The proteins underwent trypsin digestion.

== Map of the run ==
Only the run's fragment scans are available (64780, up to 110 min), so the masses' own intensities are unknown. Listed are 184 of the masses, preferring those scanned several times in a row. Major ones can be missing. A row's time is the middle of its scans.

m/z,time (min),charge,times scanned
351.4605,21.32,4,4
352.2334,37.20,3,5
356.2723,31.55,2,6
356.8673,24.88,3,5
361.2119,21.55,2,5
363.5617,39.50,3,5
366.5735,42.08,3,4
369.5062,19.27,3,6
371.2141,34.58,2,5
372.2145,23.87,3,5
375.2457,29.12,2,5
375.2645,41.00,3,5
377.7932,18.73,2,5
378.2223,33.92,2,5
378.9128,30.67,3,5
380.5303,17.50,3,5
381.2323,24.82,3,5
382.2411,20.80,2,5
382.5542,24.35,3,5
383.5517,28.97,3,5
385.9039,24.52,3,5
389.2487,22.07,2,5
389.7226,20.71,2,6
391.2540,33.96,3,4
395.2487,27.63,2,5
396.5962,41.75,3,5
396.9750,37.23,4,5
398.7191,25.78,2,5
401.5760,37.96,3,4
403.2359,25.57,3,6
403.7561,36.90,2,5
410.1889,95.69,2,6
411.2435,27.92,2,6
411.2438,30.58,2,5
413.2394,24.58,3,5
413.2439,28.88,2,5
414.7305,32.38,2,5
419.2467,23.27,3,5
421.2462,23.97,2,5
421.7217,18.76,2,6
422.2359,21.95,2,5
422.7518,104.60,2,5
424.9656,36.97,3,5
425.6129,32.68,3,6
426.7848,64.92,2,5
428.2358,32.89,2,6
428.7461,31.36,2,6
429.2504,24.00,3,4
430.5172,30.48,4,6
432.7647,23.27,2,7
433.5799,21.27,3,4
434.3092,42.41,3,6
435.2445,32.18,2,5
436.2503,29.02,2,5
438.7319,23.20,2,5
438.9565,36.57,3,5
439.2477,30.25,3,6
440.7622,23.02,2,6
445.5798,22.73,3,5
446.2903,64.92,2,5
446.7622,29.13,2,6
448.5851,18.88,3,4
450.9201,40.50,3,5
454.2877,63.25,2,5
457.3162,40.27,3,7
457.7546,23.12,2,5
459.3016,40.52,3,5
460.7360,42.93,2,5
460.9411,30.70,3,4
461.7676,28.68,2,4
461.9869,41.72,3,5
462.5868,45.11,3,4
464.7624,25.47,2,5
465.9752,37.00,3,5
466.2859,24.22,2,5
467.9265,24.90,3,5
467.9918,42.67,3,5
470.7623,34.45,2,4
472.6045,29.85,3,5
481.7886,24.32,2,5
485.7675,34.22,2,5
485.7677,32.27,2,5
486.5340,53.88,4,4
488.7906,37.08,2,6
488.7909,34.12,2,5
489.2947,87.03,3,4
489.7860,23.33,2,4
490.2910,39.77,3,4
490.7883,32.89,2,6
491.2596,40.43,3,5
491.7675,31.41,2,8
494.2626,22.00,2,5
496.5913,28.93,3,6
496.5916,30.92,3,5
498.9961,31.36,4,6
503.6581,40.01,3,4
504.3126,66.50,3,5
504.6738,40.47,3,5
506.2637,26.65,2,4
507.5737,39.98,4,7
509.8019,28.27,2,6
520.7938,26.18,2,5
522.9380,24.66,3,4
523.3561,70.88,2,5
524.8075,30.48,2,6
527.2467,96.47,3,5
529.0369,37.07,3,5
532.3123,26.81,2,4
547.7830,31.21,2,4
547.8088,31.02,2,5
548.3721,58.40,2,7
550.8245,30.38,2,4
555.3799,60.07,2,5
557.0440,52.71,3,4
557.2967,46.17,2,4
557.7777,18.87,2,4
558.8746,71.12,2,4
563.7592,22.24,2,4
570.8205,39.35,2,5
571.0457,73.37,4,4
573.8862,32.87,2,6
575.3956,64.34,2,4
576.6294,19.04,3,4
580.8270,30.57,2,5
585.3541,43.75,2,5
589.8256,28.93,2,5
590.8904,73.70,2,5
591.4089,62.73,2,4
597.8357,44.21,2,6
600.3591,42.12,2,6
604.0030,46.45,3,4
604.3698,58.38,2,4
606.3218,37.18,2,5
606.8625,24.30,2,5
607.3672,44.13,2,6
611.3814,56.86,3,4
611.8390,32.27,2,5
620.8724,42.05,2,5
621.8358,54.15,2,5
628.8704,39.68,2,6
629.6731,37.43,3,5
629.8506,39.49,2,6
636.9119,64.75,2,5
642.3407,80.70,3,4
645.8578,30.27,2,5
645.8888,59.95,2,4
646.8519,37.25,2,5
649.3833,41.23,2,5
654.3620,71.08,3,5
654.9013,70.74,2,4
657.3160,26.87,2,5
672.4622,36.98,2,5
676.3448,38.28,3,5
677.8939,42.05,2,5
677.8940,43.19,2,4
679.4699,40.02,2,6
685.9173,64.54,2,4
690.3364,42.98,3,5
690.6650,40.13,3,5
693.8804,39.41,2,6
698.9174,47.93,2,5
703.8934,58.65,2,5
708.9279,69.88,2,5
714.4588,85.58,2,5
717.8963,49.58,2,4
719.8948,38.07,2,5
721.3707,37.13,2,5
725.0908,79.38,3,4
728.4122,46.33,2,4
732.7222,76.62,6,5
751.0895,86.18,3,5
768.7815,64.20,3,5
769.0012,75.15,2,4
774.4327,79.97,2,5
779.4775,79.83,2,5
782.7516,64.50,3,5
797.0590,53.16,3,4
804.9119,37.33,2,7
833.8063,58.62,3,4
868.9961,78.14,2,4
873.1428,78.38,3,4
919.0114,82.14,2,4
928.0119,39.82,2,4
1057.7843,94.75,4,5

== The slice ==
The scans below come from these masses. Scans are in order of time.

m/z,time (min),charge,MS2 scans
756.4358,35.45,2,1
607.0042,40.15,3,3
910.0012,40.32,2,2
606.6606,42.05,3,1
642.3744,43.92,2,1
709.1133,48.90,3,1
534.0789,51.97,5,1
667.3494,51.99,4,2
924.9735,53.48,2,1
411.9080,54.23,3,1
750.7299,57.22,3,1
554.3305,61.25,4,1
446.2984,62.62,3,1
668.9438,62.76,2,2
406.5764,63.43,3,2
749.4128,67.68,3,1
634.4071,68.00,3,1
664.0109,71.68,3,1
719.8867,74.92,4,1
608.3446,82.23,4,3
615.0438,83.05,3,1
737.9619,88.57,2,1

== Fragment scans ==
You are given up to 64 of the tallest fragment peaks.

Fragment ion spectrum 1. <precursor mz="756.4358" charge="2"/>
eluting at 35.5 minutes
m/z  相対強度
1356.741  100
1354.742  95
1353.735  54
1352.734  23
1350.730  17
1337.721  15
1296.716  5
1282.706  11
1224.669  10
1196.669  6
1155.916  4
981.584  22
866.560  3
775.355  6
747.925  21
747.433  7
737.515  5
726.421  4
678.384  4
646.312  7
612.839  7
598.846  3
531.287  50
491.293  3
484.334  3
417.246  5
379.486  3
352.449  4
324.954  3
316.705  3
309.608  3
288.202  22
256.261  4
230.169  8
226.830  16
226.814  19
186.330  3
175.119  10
Fragment assignments: 175.12: y1, 288.20: y2, 417.25: y3, 531.29: y4, 646.31: y5, 775.36: y6, 737.52: b1, 866.56: b2, 981.58: b3, 1224.67: b5, 612.84: b5(2+), 1196.67: a5, 747.43: prec-H2O(2+), 747.93: prec-NH3(2+)
Candidate: [+304.2071]-K[+304.2071]EDNELR [confident, 99%]

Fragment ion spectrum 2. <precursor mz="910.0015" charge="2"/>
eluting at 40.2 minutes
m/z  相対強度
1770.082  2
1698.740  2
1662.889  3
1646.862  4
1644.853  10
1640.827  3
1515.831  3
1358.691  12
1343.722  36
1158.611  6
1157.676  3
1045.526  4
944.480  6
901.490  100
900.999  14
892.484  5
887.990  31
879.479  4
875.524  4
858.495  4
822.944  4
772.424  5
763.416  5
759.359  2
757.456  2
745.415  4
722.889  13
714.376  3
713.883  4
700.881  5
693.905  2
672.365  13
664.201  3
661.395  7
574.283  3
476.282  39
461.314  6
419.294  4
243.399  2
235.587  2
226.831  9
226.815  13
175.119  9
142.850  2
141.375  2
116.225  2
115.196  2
Fragment assignments: 175.12: y1, 476.28: y4, 944.48: y9, 1045.53: y10, 1158.61: y11, 1358.69: y13, 461.31: b1, 661.40: b3, 875.52: b5, 1343.72: b10, 672.37: b10(2+), 722.89: b11(2+), 772.42: b12(2+), 822.94: b13(2+), 574.28: y5-NH3, 759.36: y7-NH3, 757.46: b4-NH3, 858.50: b5-NH3, 713.88: b11-H2O(2+), 714.38: b11-NH3(2+), 763.42: b12-H2O(2+), 901.00: prec-H2O(2+), 901.49: prec-NH3(2+)
Candidate: [+304.2071]-RAEITPANADTVTR [confident, 99%]

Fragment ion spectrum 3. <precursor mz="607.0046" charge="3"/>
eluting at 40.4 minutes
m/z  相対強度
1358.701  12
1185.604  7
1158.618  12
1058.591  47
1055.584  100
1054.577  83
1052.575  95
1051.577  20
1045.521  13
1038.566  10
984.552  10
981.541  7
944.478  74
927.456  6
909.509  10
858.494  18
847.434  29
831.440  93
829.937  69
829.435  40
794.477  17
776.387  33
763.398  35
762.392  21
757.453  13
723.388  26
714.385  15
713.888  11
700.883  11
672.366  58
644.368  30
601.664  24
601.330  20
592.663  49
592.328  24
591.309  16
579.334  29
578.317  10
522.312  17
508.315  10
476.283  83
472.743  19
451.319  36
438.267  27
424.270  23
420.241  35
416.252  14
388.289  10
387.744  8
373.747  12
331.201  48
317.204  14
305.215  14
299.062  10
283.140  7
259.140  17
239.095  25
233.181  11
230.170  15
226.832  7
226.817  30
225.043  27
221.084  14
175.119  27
The same neutral mass as scan 2, at another charge and at about the same time. Recurring here: scan 2's b10(2+), y1, y4, y9, y10, y11 and y13.
Fragment assignments: 175.12: y1, 476.28: y4, 591.31: y5, 776.39: y7, 847.43: y8, 944.48: y9, 472.74: y9(2+), 1045.52: y10, 1158.62: y11, 1358.70: y13, 331.20: b3(2+), 387.74: b4(2+), 438.27: b5(2+), 522.31: b7(2+), 579.33: b8(2+), 672.37: b10(2+), 259.14: y2-NH3, 927.46: y9-NH3, 644.37: b3-NH3, 757.45: b4-NH3, 858.49: b5-NH3, 713.89: b11-H2O(2+), 601.33: prec-NH3(3+), 283.14: internal PAN, 305.22: whole tag, 601.66: prec-NH3(3+) isotope, 714.39: b11-H2O(2+) isotope
Candidate: [+304.2071]-RAEITPANADTVTR [confident, 99%]

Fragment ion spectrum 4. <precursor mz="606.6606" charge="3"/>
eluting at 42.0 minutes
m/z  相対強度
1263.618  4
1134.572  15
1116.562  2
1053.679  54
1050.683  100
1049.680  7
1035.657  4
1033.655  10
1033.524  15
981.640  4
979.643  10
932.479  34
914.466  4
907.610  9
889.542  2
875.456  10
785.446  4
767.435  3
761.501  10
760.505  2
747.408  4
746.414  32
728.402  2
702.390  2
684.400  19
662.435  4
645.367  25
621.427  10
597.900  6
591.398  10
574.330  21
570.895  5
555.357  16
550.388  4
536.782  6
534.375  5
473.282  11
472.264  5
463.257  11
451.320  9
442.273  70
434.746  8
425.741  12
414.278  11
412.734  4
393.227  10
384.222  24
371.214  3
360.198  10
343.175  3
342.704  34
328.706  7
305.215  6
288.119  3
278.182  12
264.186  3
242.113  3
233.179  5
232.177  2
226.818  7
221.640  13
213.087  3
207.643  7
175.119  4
Fragment assignments: 175.12: y1, 360.20: y3, 473.28: y4, 574.33: y5, 645.37: y6, 746.41: y7, 875.46: y8, 932.48: y9, 1033.52: y10, 1134.57: y11, 1263.62: y12, 442.27: b1, 221.64: b1(2+), 555.36: b2, 278.18: b2(2+), 684.40: b3, 342.70: b3(2+), 785.45: b4, 393.23: b4(2+), 472.26: b6(2+), 536.78: b7(2+), 343.18: y3-NH3, 728.40: y7-H2O, 914.47: y9-H2O, 1116.56: y11-H2O, 767.44: b4-H2O, 384.22: b4-H2O(2+), 434.75: b5-H2O(2+), 463.26: b6-H2O(2+), 414.28: a1, 288.12: internal TGE, 305.22: whole tag
Candidate: [+304.2071]-HLETTGETATLANR [confident, 99%]

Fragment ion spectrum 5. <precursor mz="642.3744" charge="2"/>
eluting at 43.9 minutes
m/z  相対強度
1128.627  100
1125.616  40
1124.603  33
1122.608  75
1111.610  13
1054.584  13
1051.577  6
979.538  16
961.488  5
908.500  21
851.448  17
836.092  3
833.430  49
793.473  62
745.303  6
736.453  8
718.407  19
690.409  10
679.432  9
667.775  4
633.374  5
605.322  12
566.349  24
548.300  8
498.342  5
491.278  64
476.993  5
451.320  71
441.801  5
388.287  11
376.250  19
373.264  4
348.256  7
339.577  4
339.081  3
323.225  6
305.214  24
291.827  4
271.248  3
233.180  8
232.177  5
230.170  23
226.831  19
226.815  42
Fragment assignments: 451.32: y1, 566.35: y2, 679.43: y3, 736.45: y4, 793.47: y5, 908.50: y6, 376.25: b1, 491.28: b2, 548.30: b3, 605.32: b4, 718.41: b5, 833.43: b6, 348.26: a1, 690.41: a5, 633.37: prec-H2O(2+), 305.21: whole tag
Candidate: [+304.2071]-ADGGLDK[+304.2071] [confident, 99%]

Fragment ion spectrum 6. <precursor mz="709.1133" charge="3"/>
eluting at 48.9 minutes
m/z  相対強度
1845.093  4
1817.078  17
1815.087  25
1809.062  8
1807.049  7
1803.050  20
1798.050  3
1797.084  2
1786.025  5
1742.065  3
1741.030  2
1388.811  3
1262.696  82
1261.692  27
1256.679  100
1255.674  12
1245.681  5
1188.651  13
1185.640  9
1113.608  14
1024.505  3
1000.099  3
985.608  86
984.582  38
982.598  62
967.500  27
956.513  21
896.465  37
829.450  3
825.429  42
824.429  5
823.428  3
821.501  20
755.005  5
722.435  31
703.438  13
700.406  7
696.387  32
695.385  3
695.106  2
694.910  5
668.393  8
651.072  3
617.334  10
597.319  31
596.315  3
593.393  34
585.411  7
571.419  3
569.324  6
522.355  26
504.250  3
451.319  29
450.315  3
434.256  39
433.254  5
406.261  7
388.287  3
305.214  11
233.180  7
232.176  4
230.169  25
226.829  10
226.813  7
Fragment assignments: 504.25: y5, 617.33: y6, 956.51: y9, 1388.81: y10, 694.91: y10(2+), 585.41: b2(2+), 755.01: b5(2+), 703.44: prec-NH3(3+), 305.21: whole tag
Candidate: [+304.2071]-K[+304.2071]K[+304.2071]PLELSGGQR [probable, 90%]
Probable co-eluting peptide: [+304.2071]-EYVEAAK[+304.2071], 2+, precursor 709.41. Ions: 451.32: y1, 522.36: y2, 593.39: y3, 597.32: b2, 696.39: b3, 722.44: y4, 821.50: y5, 825.43: b4, 896.47: b5, 967.50: b6

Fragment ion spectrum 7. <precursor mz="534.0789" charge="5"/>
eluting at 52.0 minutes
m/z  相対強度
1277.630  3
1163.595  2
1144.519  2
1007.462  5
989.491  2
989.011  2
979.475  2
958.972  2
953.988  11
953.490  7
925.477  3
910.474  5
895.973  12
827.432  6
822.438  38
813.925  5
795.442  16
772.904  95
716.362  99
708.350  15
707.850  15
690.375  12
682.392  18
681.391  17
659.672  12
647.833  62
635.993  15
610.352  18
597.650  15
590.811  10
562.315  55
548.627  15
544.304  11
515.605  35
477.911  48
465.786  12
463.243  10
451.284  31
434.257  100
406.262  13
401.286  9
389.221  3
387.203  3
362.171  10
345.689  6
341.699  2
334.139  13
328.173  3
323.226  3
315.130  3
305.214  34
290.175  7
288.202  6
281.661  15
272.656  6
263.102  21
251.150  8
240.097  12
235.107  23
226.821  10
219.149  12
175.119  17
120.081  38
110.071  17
Fragment assignments: 175.12: y1, 288.20: y2, 401.29: y3, 795.44: y6, 910.47: y7, 590.81: y9(2+), 647.83: y10(2+), 716.36: y11(2+), 477.91: y11(3+), 772.90: y12(2+), 515.61: y12(3+), 822.44: y13(2+), 548.63: y13(3+), 895.97: y14(2+), 597.65: y14(3+), 953.49: y15(2+), 635.99: y15(3+), 989.01: y16(2+), 659.67: y16(3+), 434.26: b1, 562.32: b2, 690.38: b3, 389.22: y6-H2O(2+), 1163.60: y9-NH3, 1277.63: y10-NH3, 707.85: y11-NH3(2+), 813.93: y13-NH3(2+), 544.30: b2-H2O, 406.26: a1, 235.11: internal DF-CO, 251.15: internal LH, 263.10: internal DF, 315.13: internal QAD, 334.14: internal ADF, 362.17: internal DFV, 110.07: immonium H, 120.08: immonium F, 305.21: whole tag, 708.35: y11-NH3(2+) isotope, 953.99: y15(2+) isotope
Candidate: [+304.2071]-EQQADFVLHNNRDEQHLLR [confident, 99%]

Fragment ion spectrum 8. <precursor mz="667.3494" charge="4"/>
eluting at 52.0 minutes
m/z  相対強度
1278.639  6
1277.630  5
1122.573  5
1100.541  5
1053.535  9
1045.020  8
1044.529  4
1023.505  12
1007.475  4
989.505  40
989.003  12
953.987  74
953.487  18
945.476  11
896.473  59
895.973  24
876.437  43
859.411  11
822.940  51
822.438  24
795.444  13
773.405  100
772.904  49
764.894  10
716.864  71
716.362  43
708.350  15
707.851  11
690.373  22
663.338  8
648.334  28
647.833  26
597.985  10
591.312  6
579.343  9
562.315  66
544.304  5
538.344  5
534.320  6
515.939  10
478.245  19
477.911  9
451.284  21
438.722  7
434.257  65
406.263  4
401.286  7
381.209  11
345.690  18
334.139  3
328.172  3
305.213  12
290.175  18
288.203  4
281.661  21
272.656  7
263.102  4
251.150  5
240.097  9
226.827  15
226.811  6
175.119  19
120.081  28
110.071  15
The same neutral mass as scan 7, in a different charge state and at about the same time. Recurring here: scan 7's y10(2+), y11(2+), y11(3+), y12(2+), y13(2+), y14(2+), y15(2+) and y16(2+).
Fragment assignments: 175.12: y1, 288.20: y2, 401.29: y3, 538.34: y4, 795.44: y6, 647.83: y10(2+), 716.36: y11(2+), 477.91: y11(3+), 772.90: y12(2+), 822.44: y13(2+), 895.97: y14(2+), 953.49: y15(2+), 989.00: y16(2+), 434.26: b1, 562.32: b2, 690.37: b3, 876.44: b5, 1023.51: b6, 1122.57: b7, 1277.63: y10-NH3, 707.85: y11-NH3(2+), 1044.53: y17-NH3(2+), 544.30: b2-H2O, 859.41: b5-NH3, 406.26: a1, 534.32: a2, 251.15: internal LH, 263.10: internal DF, 334.14: internal ADF, 110.07: immonium H, 120.08: immonium F, 305.21: whole tag, 648.33: y10(2+) isotope, 708.35: y11-NH3(2+) isotope, 716.86: y11(2+) isotope, 1278.64: y10-NH3 isotope
Candidate: [+304.2071]-EQQADFVLHNNRDEQHLLR [confident, 99%]

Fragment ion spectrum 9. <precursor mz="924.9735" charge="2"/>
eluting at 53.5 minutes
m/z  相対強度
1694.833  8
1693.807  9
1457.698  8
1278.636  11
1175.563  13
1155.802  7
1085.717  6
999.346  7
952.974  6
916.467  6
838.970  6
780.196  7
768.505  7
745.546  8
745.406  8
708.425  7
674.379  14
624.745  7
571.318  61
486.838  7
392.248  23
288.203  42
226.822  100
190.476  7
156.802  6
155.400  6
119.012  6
Fragment assignments: 288.20: y2, 571.32: y5, 1175.56: y11, 1457.70: y14, 392.25: b1, 674.38: b4, 1278.64: b10, 916.47: prec-NH3(2+)
Candidate: [+304.2071]-SPANPYAGTDPADLR [probable, 90%]

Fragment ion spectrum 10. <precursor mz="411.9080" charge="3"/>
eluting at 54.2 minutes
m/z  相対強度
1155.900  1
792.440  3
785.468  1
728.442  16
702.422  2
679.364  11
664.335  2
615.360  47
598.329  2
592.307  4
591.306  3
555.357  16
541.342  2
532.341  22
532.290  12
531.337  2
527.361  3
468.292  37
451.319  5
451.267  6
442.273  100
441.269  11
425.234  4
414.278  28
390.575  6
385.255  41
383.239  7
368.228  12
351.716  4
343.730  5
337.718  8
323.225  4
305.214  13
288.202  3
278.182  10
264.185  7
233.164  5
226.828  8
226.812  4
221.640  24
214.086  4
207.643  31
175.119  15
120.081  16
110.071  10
Fragment assignments: 175.12: y1, 288.20: y2, 385.26: y3, 532.29: y4, 679.36: y5, 792.44: y6, 442.27: b1, 221.64: b1(2+), 555.36: b2, 278.18: b2(2+), 702.42: b3, 351.72: b3(2+), 425.23: b4(2+), 368.23: y3-NH3, 468.29: y4-CH4SO, 615.36: y5-CH4SO, 728.44: y6-CH4SO, 414.28: a1, 527.36: a2, 390.58: prec-CH4SO(3+), 110.07: immonium H, 120.08: immonium F, 305.21: whole tag
Candidate: [+304.2071]-HLFM[+15.9949]PIR [confident, 99%]

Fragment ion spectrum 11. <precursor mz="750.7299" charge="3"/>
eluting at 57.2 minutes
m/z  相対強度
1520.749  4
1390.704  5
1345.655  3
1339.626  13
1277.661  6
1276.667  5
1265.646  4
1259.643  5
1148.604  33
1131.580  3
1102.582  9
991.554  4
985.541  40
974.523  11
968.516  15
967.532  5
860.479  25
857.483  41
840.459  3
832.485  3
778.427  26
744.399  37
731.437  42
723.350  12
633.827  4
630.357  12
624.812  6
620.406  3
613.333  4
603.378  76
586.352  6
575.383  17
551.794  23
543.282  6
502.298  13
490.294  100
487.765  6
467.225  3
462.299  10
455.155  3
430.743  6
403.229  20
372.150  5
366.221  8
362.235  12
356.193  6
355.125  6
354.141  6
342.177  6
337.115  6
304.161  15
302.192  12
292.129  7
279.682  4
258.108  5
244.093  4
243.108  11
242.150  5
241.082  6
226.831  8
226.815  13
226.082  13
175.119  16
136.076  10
Fragment assignments: 175.12: y1, 304.16: y2, 403.23: y3, 502.30: y4, 630.36: y5, 744.40: y6, 857.48: y7, 985.54: y8, 1148.60: y9, 1276.67: y10, 1390.70: y11, 362.24: b1, 490.29: b2, 603.38: b3, 731.44: b4, 860.48: b5, 974.52: b6, 1102.58: b7, 1265.65: b8, 613.33: y5-NH3, 840.46: y7-NH3, 967.53: y8-H2O, 968.52: y8-NH3, 1131.58: y9-NH3, 1259.64: y10-NH3, 586.35: b3-NH3, 462.30: a2, 575.38: a3, 832.49: a5, 226.08: internal EN-H2O, 242.15: internal QI, 243.11: internal NQ, 244.09: internal EN, 258.11: internal QE, 292.13: internal QY, 342.18: internal NQV, 354.14: internal QEN-H2O, 356.19: internal QLN, 372.15: internal QEN, 136.08: immonium Y, 1277.66: y10 isotope
Candidate: [+304.2071]-GQIQENQYQLNQVVER [confident, 99%]

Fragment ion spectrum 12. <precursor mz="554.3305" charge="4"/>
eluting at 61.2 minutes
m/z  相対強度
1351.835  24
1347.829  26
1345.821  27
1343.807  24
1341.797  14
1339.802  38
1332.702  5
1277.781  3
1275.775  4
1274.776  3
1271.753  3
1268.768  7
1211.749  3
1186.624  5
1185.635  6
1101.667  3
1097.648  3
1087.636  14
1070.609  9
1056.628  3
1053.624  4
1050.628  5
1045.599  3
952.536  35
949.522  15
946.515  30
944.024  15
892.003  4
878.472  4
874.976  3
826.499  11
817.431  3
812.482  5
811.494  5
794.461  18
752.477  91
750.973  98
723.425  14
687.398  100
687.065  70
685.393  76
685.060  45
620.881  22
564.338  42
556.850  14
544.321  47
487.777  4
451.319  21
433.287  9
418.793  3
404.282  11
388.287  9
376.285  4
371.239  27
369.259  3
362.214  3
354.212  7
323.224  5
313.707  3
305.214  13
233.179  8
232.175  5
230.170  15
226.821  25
Fragment assignments: 371.24: y3, 313.71: y5(2+), 811.49: y7, 487.78: y8(2+), 1087.64: y9, 544.32: y9(2+), 433.29: b2(2+), 564.34: b4(2+), 620.88: b5(2+), 354.21: y3-NH3, 723.43: y6-NH3, 362.21: y6-NH3(2+), 794.46: y7-NH3, 1070.61: y9-NH3, 1185.64: y10-NH3, 1332.70: y11-NH3, 305.21: whole tag
Candidate: [+304.2071]-QK[+304.2071]FDLYANVRPVR [confident, 99%]

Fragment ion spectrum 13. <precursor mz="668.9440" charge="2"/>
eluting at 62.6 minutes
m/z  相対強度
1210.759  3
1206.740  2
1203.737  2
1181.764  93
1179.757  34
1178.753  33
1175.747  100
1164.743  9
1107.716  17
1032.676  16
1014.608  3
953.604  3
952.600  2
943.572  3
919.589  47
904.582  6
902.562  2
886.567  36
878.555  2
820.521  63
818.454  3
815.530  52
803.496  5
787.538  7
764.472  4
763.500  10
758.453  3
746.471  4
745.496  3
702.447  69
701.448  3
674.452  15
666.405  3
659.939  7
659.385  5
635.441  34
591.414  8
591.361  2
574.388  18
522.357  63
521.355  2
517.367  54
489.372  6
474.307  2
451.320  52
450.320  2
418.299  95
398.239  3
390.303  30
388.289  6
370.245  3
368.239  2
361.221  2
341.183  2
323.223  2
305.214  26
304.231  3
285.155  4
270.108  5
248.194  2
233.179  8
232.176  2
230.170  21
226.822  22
Fragment assignments: 451.32: y1, 522.36: y2, 635.44: y3, 763.50: y4, 820.52: y5, 919.59: y6, 418.30: b1, 517.37: b2, 574.39: b3, 702.45: b4, 815.53: b5, 886.57: b6, 746.47: y4-NH3, 803.50: y5-NH3, 902.56: y6-NH3, 390.30: a1, 489.37: a2, 674.45: a4, 787.54: a5, 659.94: prec-H2O(2+), 285.16: internal VGQ, 398.24: internal VGQI, 305.21: whole tag
Candidate: [+304.2071]-LVGQIAK[+304.2071] [confident, 99%]

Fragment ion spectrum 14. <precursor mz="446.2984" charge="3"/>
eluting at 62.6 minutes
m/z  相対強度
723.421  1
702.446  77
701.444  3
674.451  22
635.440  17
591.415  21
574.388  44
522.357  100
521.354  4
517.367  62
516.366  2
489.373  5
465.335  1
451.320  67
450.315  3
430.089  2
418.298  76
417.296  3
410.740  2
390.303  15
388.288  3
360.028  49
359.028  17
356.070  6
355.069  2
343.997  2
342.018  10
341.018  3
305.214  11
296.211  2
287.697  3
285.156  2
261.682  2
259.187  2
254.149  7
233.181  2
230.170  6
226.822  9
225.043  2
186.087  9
Same neutral mass as scan 13, in a different charge state and at about the same time. Shared peaks include scan 13's b1, b2, b3, b4, y1, y2 and y3.
Fragment assignments: 451.32: y1, 522.36: y2, 261.68: y2(2+), 635.44: y3, 418.30: b1, 517.37: b2, 574.39: b3, 702.45: b4, 390.30: a1, 489.37: a2, 674.45: a4, 186.09: internal GQ, 285.16: internal VGQ, 305.21: whole tag
Candidate: [+304.2071]-LVGQIAK[+304.2071] [confident, 98%]

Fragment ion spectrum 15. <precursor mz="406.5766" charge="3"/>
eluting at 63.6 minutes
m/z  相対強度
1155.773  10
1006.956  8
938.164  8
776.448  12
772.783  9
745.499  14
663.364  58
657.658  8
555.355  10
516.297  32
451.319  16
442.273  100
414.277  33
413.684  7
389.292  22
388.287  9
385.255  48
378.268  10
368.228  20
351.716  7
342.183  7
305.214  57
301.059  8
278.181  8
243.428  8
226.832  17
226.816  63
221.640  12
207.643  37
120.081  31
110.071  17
Relative to scan 10, the neutral mass is about 15.99 Da lighter. Shared peaks include scan 10's b1, b1(2+), b2, b2(2+), b3(2+) and y3. Moved by the same mass: scan 10's y4 to 516.30, y5 to 663.36, y6 to 776.45.
Fragment assignments: 385.26: y3, 516.30: y4, 663.36: y5, 776.45: y6, 442.27: b1, 221.64: b1(2+), 555.36: b2, 278.18: b2(2+), 351.72: b3(2+), 368.23: y3-NH3, 414.28: a1, 342.18: internal MPI, 110.07: immonium H, 120.08: immonium F, 305.21: whole tag
Candidate: [+304.2071]-HLFMPIR [probable, 95%]

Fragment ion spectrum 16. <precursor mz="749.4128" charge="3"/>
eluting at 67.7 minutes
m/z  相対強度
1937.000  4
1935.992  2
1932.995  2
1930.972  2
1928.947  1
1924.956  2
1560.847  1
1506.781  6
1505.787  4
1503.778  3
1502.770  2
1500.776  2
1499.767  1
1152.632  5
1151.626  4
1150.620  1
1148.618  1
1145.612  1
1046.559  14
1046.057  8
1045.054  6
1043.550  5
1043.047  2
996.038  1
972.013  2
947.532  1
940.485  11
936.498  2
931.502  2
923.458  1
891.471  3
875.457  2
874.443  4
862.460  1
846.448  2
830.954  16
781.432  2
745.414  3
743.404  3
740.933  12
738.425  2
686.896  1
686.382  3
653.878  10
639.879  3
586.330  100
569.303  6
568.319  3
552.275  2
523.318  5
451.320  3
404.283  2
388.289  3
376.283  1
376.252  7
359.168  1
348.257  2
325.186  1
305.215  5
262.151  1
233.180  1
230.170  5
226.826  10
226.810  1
Fragment assignments: 262.15: y2, 586.33: y5, 940.49: y9, 686.90: y10(2+), 1560.85: y12, 862.46: y13(2+), 376.25: b1, 523.32: b2, 686.38: b3, 743.40: b4, 874.44: b5, 653.88: b6(2+), 830.95: b10(2+), 359.17: y3-NH3, 568.32: y5-H2O, 569.30: y5-NH3, 923.46: y9-NH3, 348.26: a1, 846.45: a5, 325.19: internal PLN, 305.22: whole tag
Candidate: [+304.2071]-AFYGMK[+304.2071]PAADPLNSR [confident, 99%]

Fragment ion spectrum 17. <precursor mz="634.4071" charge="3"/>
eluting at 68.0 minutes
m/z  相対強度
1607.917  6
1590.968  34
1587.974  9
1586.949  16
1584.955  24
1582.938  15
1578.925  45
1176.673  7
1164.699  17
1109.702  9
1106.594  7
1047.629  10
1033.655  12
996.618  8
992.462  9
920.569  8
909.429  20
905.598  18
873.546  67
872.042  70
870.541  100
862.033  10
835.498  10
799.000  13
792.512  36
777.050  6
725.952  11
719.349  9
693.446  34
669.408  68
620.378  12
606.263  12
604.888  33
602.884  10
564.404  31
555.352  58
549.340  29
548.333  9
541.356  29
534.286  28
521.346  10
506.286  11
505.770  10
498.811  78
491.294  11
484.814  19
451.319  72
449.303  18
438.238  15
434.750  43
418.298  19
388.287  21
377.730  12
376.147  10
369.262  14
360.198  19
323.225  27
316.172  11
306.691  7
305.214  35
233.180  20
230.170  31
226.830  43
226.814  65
Fragment assignments: 451.32: y1, 564.40: y2, 693.45: y3, 792.51: y4, 905.60: y5, 1033.66: y6, 1164.70: y7, 369.26: b1(2+), 996.62: b3, 498.81: b3(2+), 1109.70: b4, 555.35: b4(2+), 604.89: b5(2+), 669.41: b6(2+), 725.95: b7(2+), 305.21: whole tag
Candidate: [+304.2071]-K[+304.2071]MQIVELK[+304.2071] [confident, 99%]

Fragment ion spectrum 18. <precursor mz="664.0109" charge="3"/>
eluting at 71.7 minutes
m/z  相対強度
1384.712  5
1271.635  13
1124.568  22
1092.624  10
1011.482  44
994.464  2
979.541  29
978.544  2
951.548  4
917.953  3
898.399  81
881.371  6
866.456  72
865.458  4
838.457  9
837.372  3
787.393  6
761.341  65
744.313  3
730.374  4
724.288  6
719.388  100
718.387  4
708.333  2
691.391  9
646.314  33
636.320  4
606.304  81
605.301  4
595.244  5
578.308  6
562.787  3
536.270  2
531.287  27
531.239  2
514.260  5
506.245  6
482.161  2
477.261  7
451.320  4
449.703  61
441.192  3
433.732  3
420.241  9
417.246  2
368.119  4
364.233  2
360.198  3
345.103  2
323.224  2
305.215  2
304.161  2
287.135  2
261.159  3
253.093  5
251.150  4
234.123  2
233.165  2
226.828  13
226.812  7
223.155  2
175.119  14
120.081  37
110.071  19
Fragment assignments: 175.12: y1, 304.16: y2, 417.25: y3, 531.29: y4, 646.31: y5, 761.34: y6, 898.40: y7, 449.70: y7(2+), 1011.48: y8, 506.25: y8(2+), 1124.57: y9, 562.79: y9(2+), 1271.64: y10, 636.32: y10(2+), 1384.71: y11, 420.24: b1, 477.26: b2, 606.30: b3, 719.39: b4, 866.46: b5, 979.54: b6, 1092.62: b7, 730.37: b10(2+), 787.39: b11(2+), 287.14: y2-NH3, 514.26: y4-NH3, 744.31: y6-NH3, 881.37: y7-NH3, 441.19: y7-NH3(2+), 994.46: y8-NH3, 578.31: a3, 691.39: a4, 838.46: a5, 951.55: a6, 223.16: internal LH-CO, 233.17: internal IF-CO, 251.15: internal LH, 253.09: internal HD, 261.16: internal IF, 345.10: internal DDN, 364.23: internal LLH, 368.12: internal HDD, 482.16: internal HDDN, 110.07: immonium H, 120.08: immonium F, 305.22: whole tag
Candidate: [+304.2071]-DGEIFLLHDDNLER [confident, 99%]

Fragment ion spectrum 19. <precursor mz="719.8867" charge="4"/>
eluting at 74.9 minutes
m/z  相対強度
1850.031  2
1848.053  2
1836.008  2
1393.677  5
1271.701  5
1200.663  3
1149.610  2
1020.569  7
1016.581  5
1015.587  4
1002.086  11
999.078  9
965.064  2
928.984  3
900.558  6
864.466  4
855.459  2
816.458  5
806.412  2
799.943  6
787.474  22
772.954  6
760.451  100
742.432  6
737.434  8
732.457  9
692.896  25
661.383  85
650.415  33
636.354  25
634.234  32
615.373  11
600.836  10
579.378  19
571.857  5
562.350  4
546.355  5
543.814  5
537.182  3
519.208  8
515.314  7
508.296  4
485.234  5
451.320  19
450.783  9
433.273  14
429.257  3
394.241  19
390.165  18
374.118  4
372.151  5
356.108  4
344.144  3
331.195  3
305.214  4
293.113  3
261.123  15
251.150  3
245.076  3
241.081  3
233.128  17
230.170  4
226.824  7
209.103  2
Fragment assignments: 451.32: y1, 579.38: y2, 650.42: y3, 787.47: y4, 394.24: y4(2+), 900.56: y5, 450.78: y5(2+), 1015.59: y6, 508.30: y6(2+), 543.81: y7(2+), 1200.66: y8, 600.84: y8(2+), 1271.70: y9, 636.35: y9(2+), 692.90: y10(2+), 742.43: y11(2+), 799.94: y12(2+), 864.47: y13(2+), 928.98: y14(2+), 433.27: b1, 546.36: b2, 661.38: b3, 760.45: b4, 1020.57: b6, 1149.61: b7, 1393.68: b9, 562.35: y2-NH3, 855.46: y13-H2O(2+), 732.46: a4, 209.10: internal HA, 233.13: internal PY-CO, 245.08: internal ED, 251.15: internal IH, 261.12: internal PY, 293.11: internal YE, 344.14: internal EDV, 356.11: internal EED-H2O, 372.15: internal ANAD, 374.12: internal EED, 390.17: internal PYE, 519.21: internal PYEE, 537.18: internal YEED, 634.23: internal PYEED, 305.21: whole tag
Candidate: [+304.2071]-QLDVPYEEDVIANADIHAQK[+304.2071] [confident, 99%]

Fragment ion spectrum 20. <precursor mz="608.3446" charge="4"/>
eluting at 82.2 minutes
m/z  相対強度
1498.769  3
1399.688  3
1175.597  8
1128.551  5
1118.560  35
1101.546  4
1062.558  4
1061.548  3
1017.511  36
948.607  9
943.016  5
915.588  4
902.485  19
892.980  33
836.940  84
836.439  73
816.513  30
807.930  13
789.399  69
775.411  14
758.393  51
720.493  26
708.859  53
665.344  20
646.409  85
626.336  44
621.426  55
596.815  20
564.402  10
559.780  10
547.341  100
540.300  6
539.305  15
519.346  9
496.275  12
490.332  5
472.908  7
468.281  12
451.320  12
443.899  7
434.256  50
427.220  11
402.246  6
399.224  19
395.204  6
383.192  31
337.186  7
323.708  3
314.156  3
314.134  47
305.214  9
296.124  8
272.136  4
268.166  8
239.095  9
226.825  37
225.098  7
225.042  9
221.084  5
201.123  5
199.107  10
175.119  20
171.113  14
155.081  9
Fragment assignments: 175.12: y1, 402.25: y3, 775.41: y6, 596.82: y9(2+), 665.34: y10(2+), 443.90: y10(3+), 708.86: y11(2+), 472.91: y11(3+), 758.39: y12(2+), 807.93: y13(2+), 836.44: y14(2+), 892.98: y15(2+), 434.26: b1, 547.34: b2, 646.41: b3, 816.51: b5, 915.59: b6, 272.14: y2-NH3, 1061.55: y8-NH3, 1175.60: y9-NH3, 1399.69: y11-NH3, 519.35: a2, 171.11: internal LG, 225.10: internal SH, 305.21: whole tag, 836.94: y14(2+) isotope, 1062.56: y8-NH3 isotope
Candidate: [+304.2071]-ELVLGVVSHNFRPEFINR [confident, 99%]

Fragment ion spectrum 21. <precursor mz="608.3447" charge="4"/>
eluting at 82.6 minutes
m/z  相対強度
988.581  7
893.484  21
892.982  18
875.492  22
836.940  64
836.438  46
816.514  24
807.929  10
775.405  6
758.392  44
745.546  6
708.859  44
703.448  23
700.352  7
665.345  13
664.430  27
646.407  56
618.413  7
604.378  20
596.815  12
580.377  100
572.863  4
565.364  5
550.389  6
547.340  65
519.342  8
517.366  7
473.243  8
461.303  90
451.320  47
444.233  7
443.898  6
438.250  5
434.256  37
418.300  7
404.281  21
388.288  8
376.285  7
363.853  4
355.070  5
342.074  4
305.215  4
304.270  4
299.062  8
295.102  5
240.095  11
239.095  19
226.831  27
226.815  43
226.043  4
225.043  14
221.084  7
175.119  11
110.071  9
The same precursor as scan 20 and at about the same time. Recurring here: scan 20's y9(2+), y10(2+), y10(3+), y11(2+), y12(2+), y13(2+), y14(2+) and y15(2+).
Fragment assignments: 175.12: y1, 775.41: y6, 596.82: y9(2+), 665.35: y10(2+), 443.90: y10(3+), 708.86: y11(2+), 758.39: y12(2+), 807.93: y13(2+), 836.44: y14(2+), 892.98: y15(2+), 434.26: b1, 547.34: b2, 646.41: b3, 816.51: b5, 700.35: y11-NH3(2+), 519.34: a2, 618.41: a3, 110.07: immonium H, 305.22: whole tag, 444.23: y10(3+) isotope, 836.94: y14(2+) isotope, 893.48: y15(2+) isotope
Candidate: [+304.2071]-ELVLGVVSHNFRPEFINR [confident, 99%]

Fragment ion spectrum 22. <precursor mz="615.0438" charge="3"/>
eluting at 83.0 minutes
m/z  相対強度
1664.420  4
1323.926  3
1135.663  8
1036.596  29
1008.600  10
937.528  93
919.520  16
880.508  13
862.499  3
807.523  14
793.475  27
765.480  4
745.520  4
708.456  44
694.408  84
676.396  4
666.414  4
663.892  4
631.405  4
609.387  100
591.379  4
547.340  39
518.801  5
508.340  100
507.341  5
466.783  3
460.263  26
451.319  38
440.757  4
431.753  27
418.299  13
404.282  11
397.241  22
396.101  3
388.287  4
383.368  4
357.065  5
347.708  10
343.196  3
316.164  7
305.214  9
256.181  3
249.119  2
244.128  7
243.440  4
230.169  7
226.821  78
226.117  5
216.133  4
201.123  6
Fragment assignments: 451.32: y1, 508.34: y2, 609.39: y3, 708.46: y4, 807.52: y5, 418.30: b1, 547.34: b2, 694.41: b3, 793.48: b4, 880.51: b5, 937.53: b6, 1036.60: b7, 1135.66: b8, 591.38: y3-H2O, 676.40: b3-H2O, 862.50: b5-H2O, 919.52: b6-H2O, 666.41: a3, 765.48: a4, 1008.60: a7, 201.12: internal VT, 226.12: internal VSG-H2O, 244.13: internal VSG, 343.20: internal VSGV, 305.21: whole tag
Candidate: [+304.2071]-LEFVSGVVVTGK[+304.2071] [confident, 99%]

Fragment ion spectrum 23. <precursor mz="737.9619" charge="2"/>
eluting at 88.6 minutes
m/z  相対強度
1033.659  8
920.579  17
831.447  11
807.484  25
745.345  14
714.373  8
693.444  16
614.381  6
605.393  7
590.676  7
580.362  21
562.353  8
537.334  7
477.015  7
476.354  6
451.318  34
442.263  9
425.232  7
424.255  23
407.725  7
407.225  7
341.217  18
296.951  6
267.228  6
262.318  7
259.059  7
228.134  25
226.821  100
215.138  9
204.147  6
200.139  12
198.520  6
Fragment assignments: 451.32: y1, 580.36: y2, 693.44: y3, 807.48: y4, 920.58: y5, 1033.66: y6, 228.13: b2, 341.22: b3, 442.26: b4, 562.35: y2-H2O, 424.26: b4-H2O, 425.23: b4-NH3, 537.33: b5-H2O, 200.14: a2, 215.14: internal LT
Candidate: NLLTLLNLEK[+304.2071] [confident, 99%]

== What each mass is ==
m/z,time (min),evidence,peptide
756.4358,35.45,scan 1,[+304.2071]-K[+304.2071]EDNELR
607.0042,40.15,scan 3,[+304.2071]-RAEITPANADTVTR
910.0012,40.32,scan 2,[+304.2071]-RAEITPANADTVTR
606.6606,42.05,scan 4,[+304.2071]-HLETTGETATLANR
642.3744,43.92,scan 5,[+304.2071]-ADGGLDK[+304.2071]
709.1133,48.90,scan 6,[+304.2071]-K[+304.2071]K[+304.2071]PLELSGGQR
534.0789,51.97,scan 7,[+304.2071]-EQQADFVLHNNRDEQHLLR
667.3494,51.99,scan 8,[+304.2071]-EQQADFVLHNNRDEQHLLR
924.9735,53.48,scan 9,[+304.2071]-SPANPYAGTDPADLR
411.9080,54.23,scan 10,[+304.2071]-HLFM[+15.9949]PIR
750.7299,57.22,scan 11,[+304.2071]-GQIQENQYQLNQVVER
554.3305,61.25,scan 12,[+304.2071]-QK[+304.2071]FDLYANVRPVR
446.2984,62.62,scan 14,[+304.2071]-LVGQIAK[+304.2071]
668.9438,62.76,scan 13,[+304.2071]-LVGQIAK[+304.2071]
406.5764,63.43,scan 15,[+304.2071]-HLFMPIR
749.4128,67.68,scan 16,[+304.2071]-AFYGMK[+304.2071]PAADPLNSR
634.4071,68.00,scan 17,[+304.2071]-K[+304.2071]MQIVELK[+304.2071]
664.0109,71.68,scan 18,[+304.2071]-DGEIFLLHDDNLER
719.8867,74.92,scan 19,[+304.2071]-QLDVPYEEDVIANADIHAQK[+304.2071]
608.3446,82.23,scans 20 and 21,[+304.2071]-ELVLGVVSHNFRPEFINR
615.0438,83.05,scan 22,[+304.2071]-LEFVSGVVVTGK[+304.2071]
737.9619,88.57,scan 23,NLLTLLNLEK[+304.2071]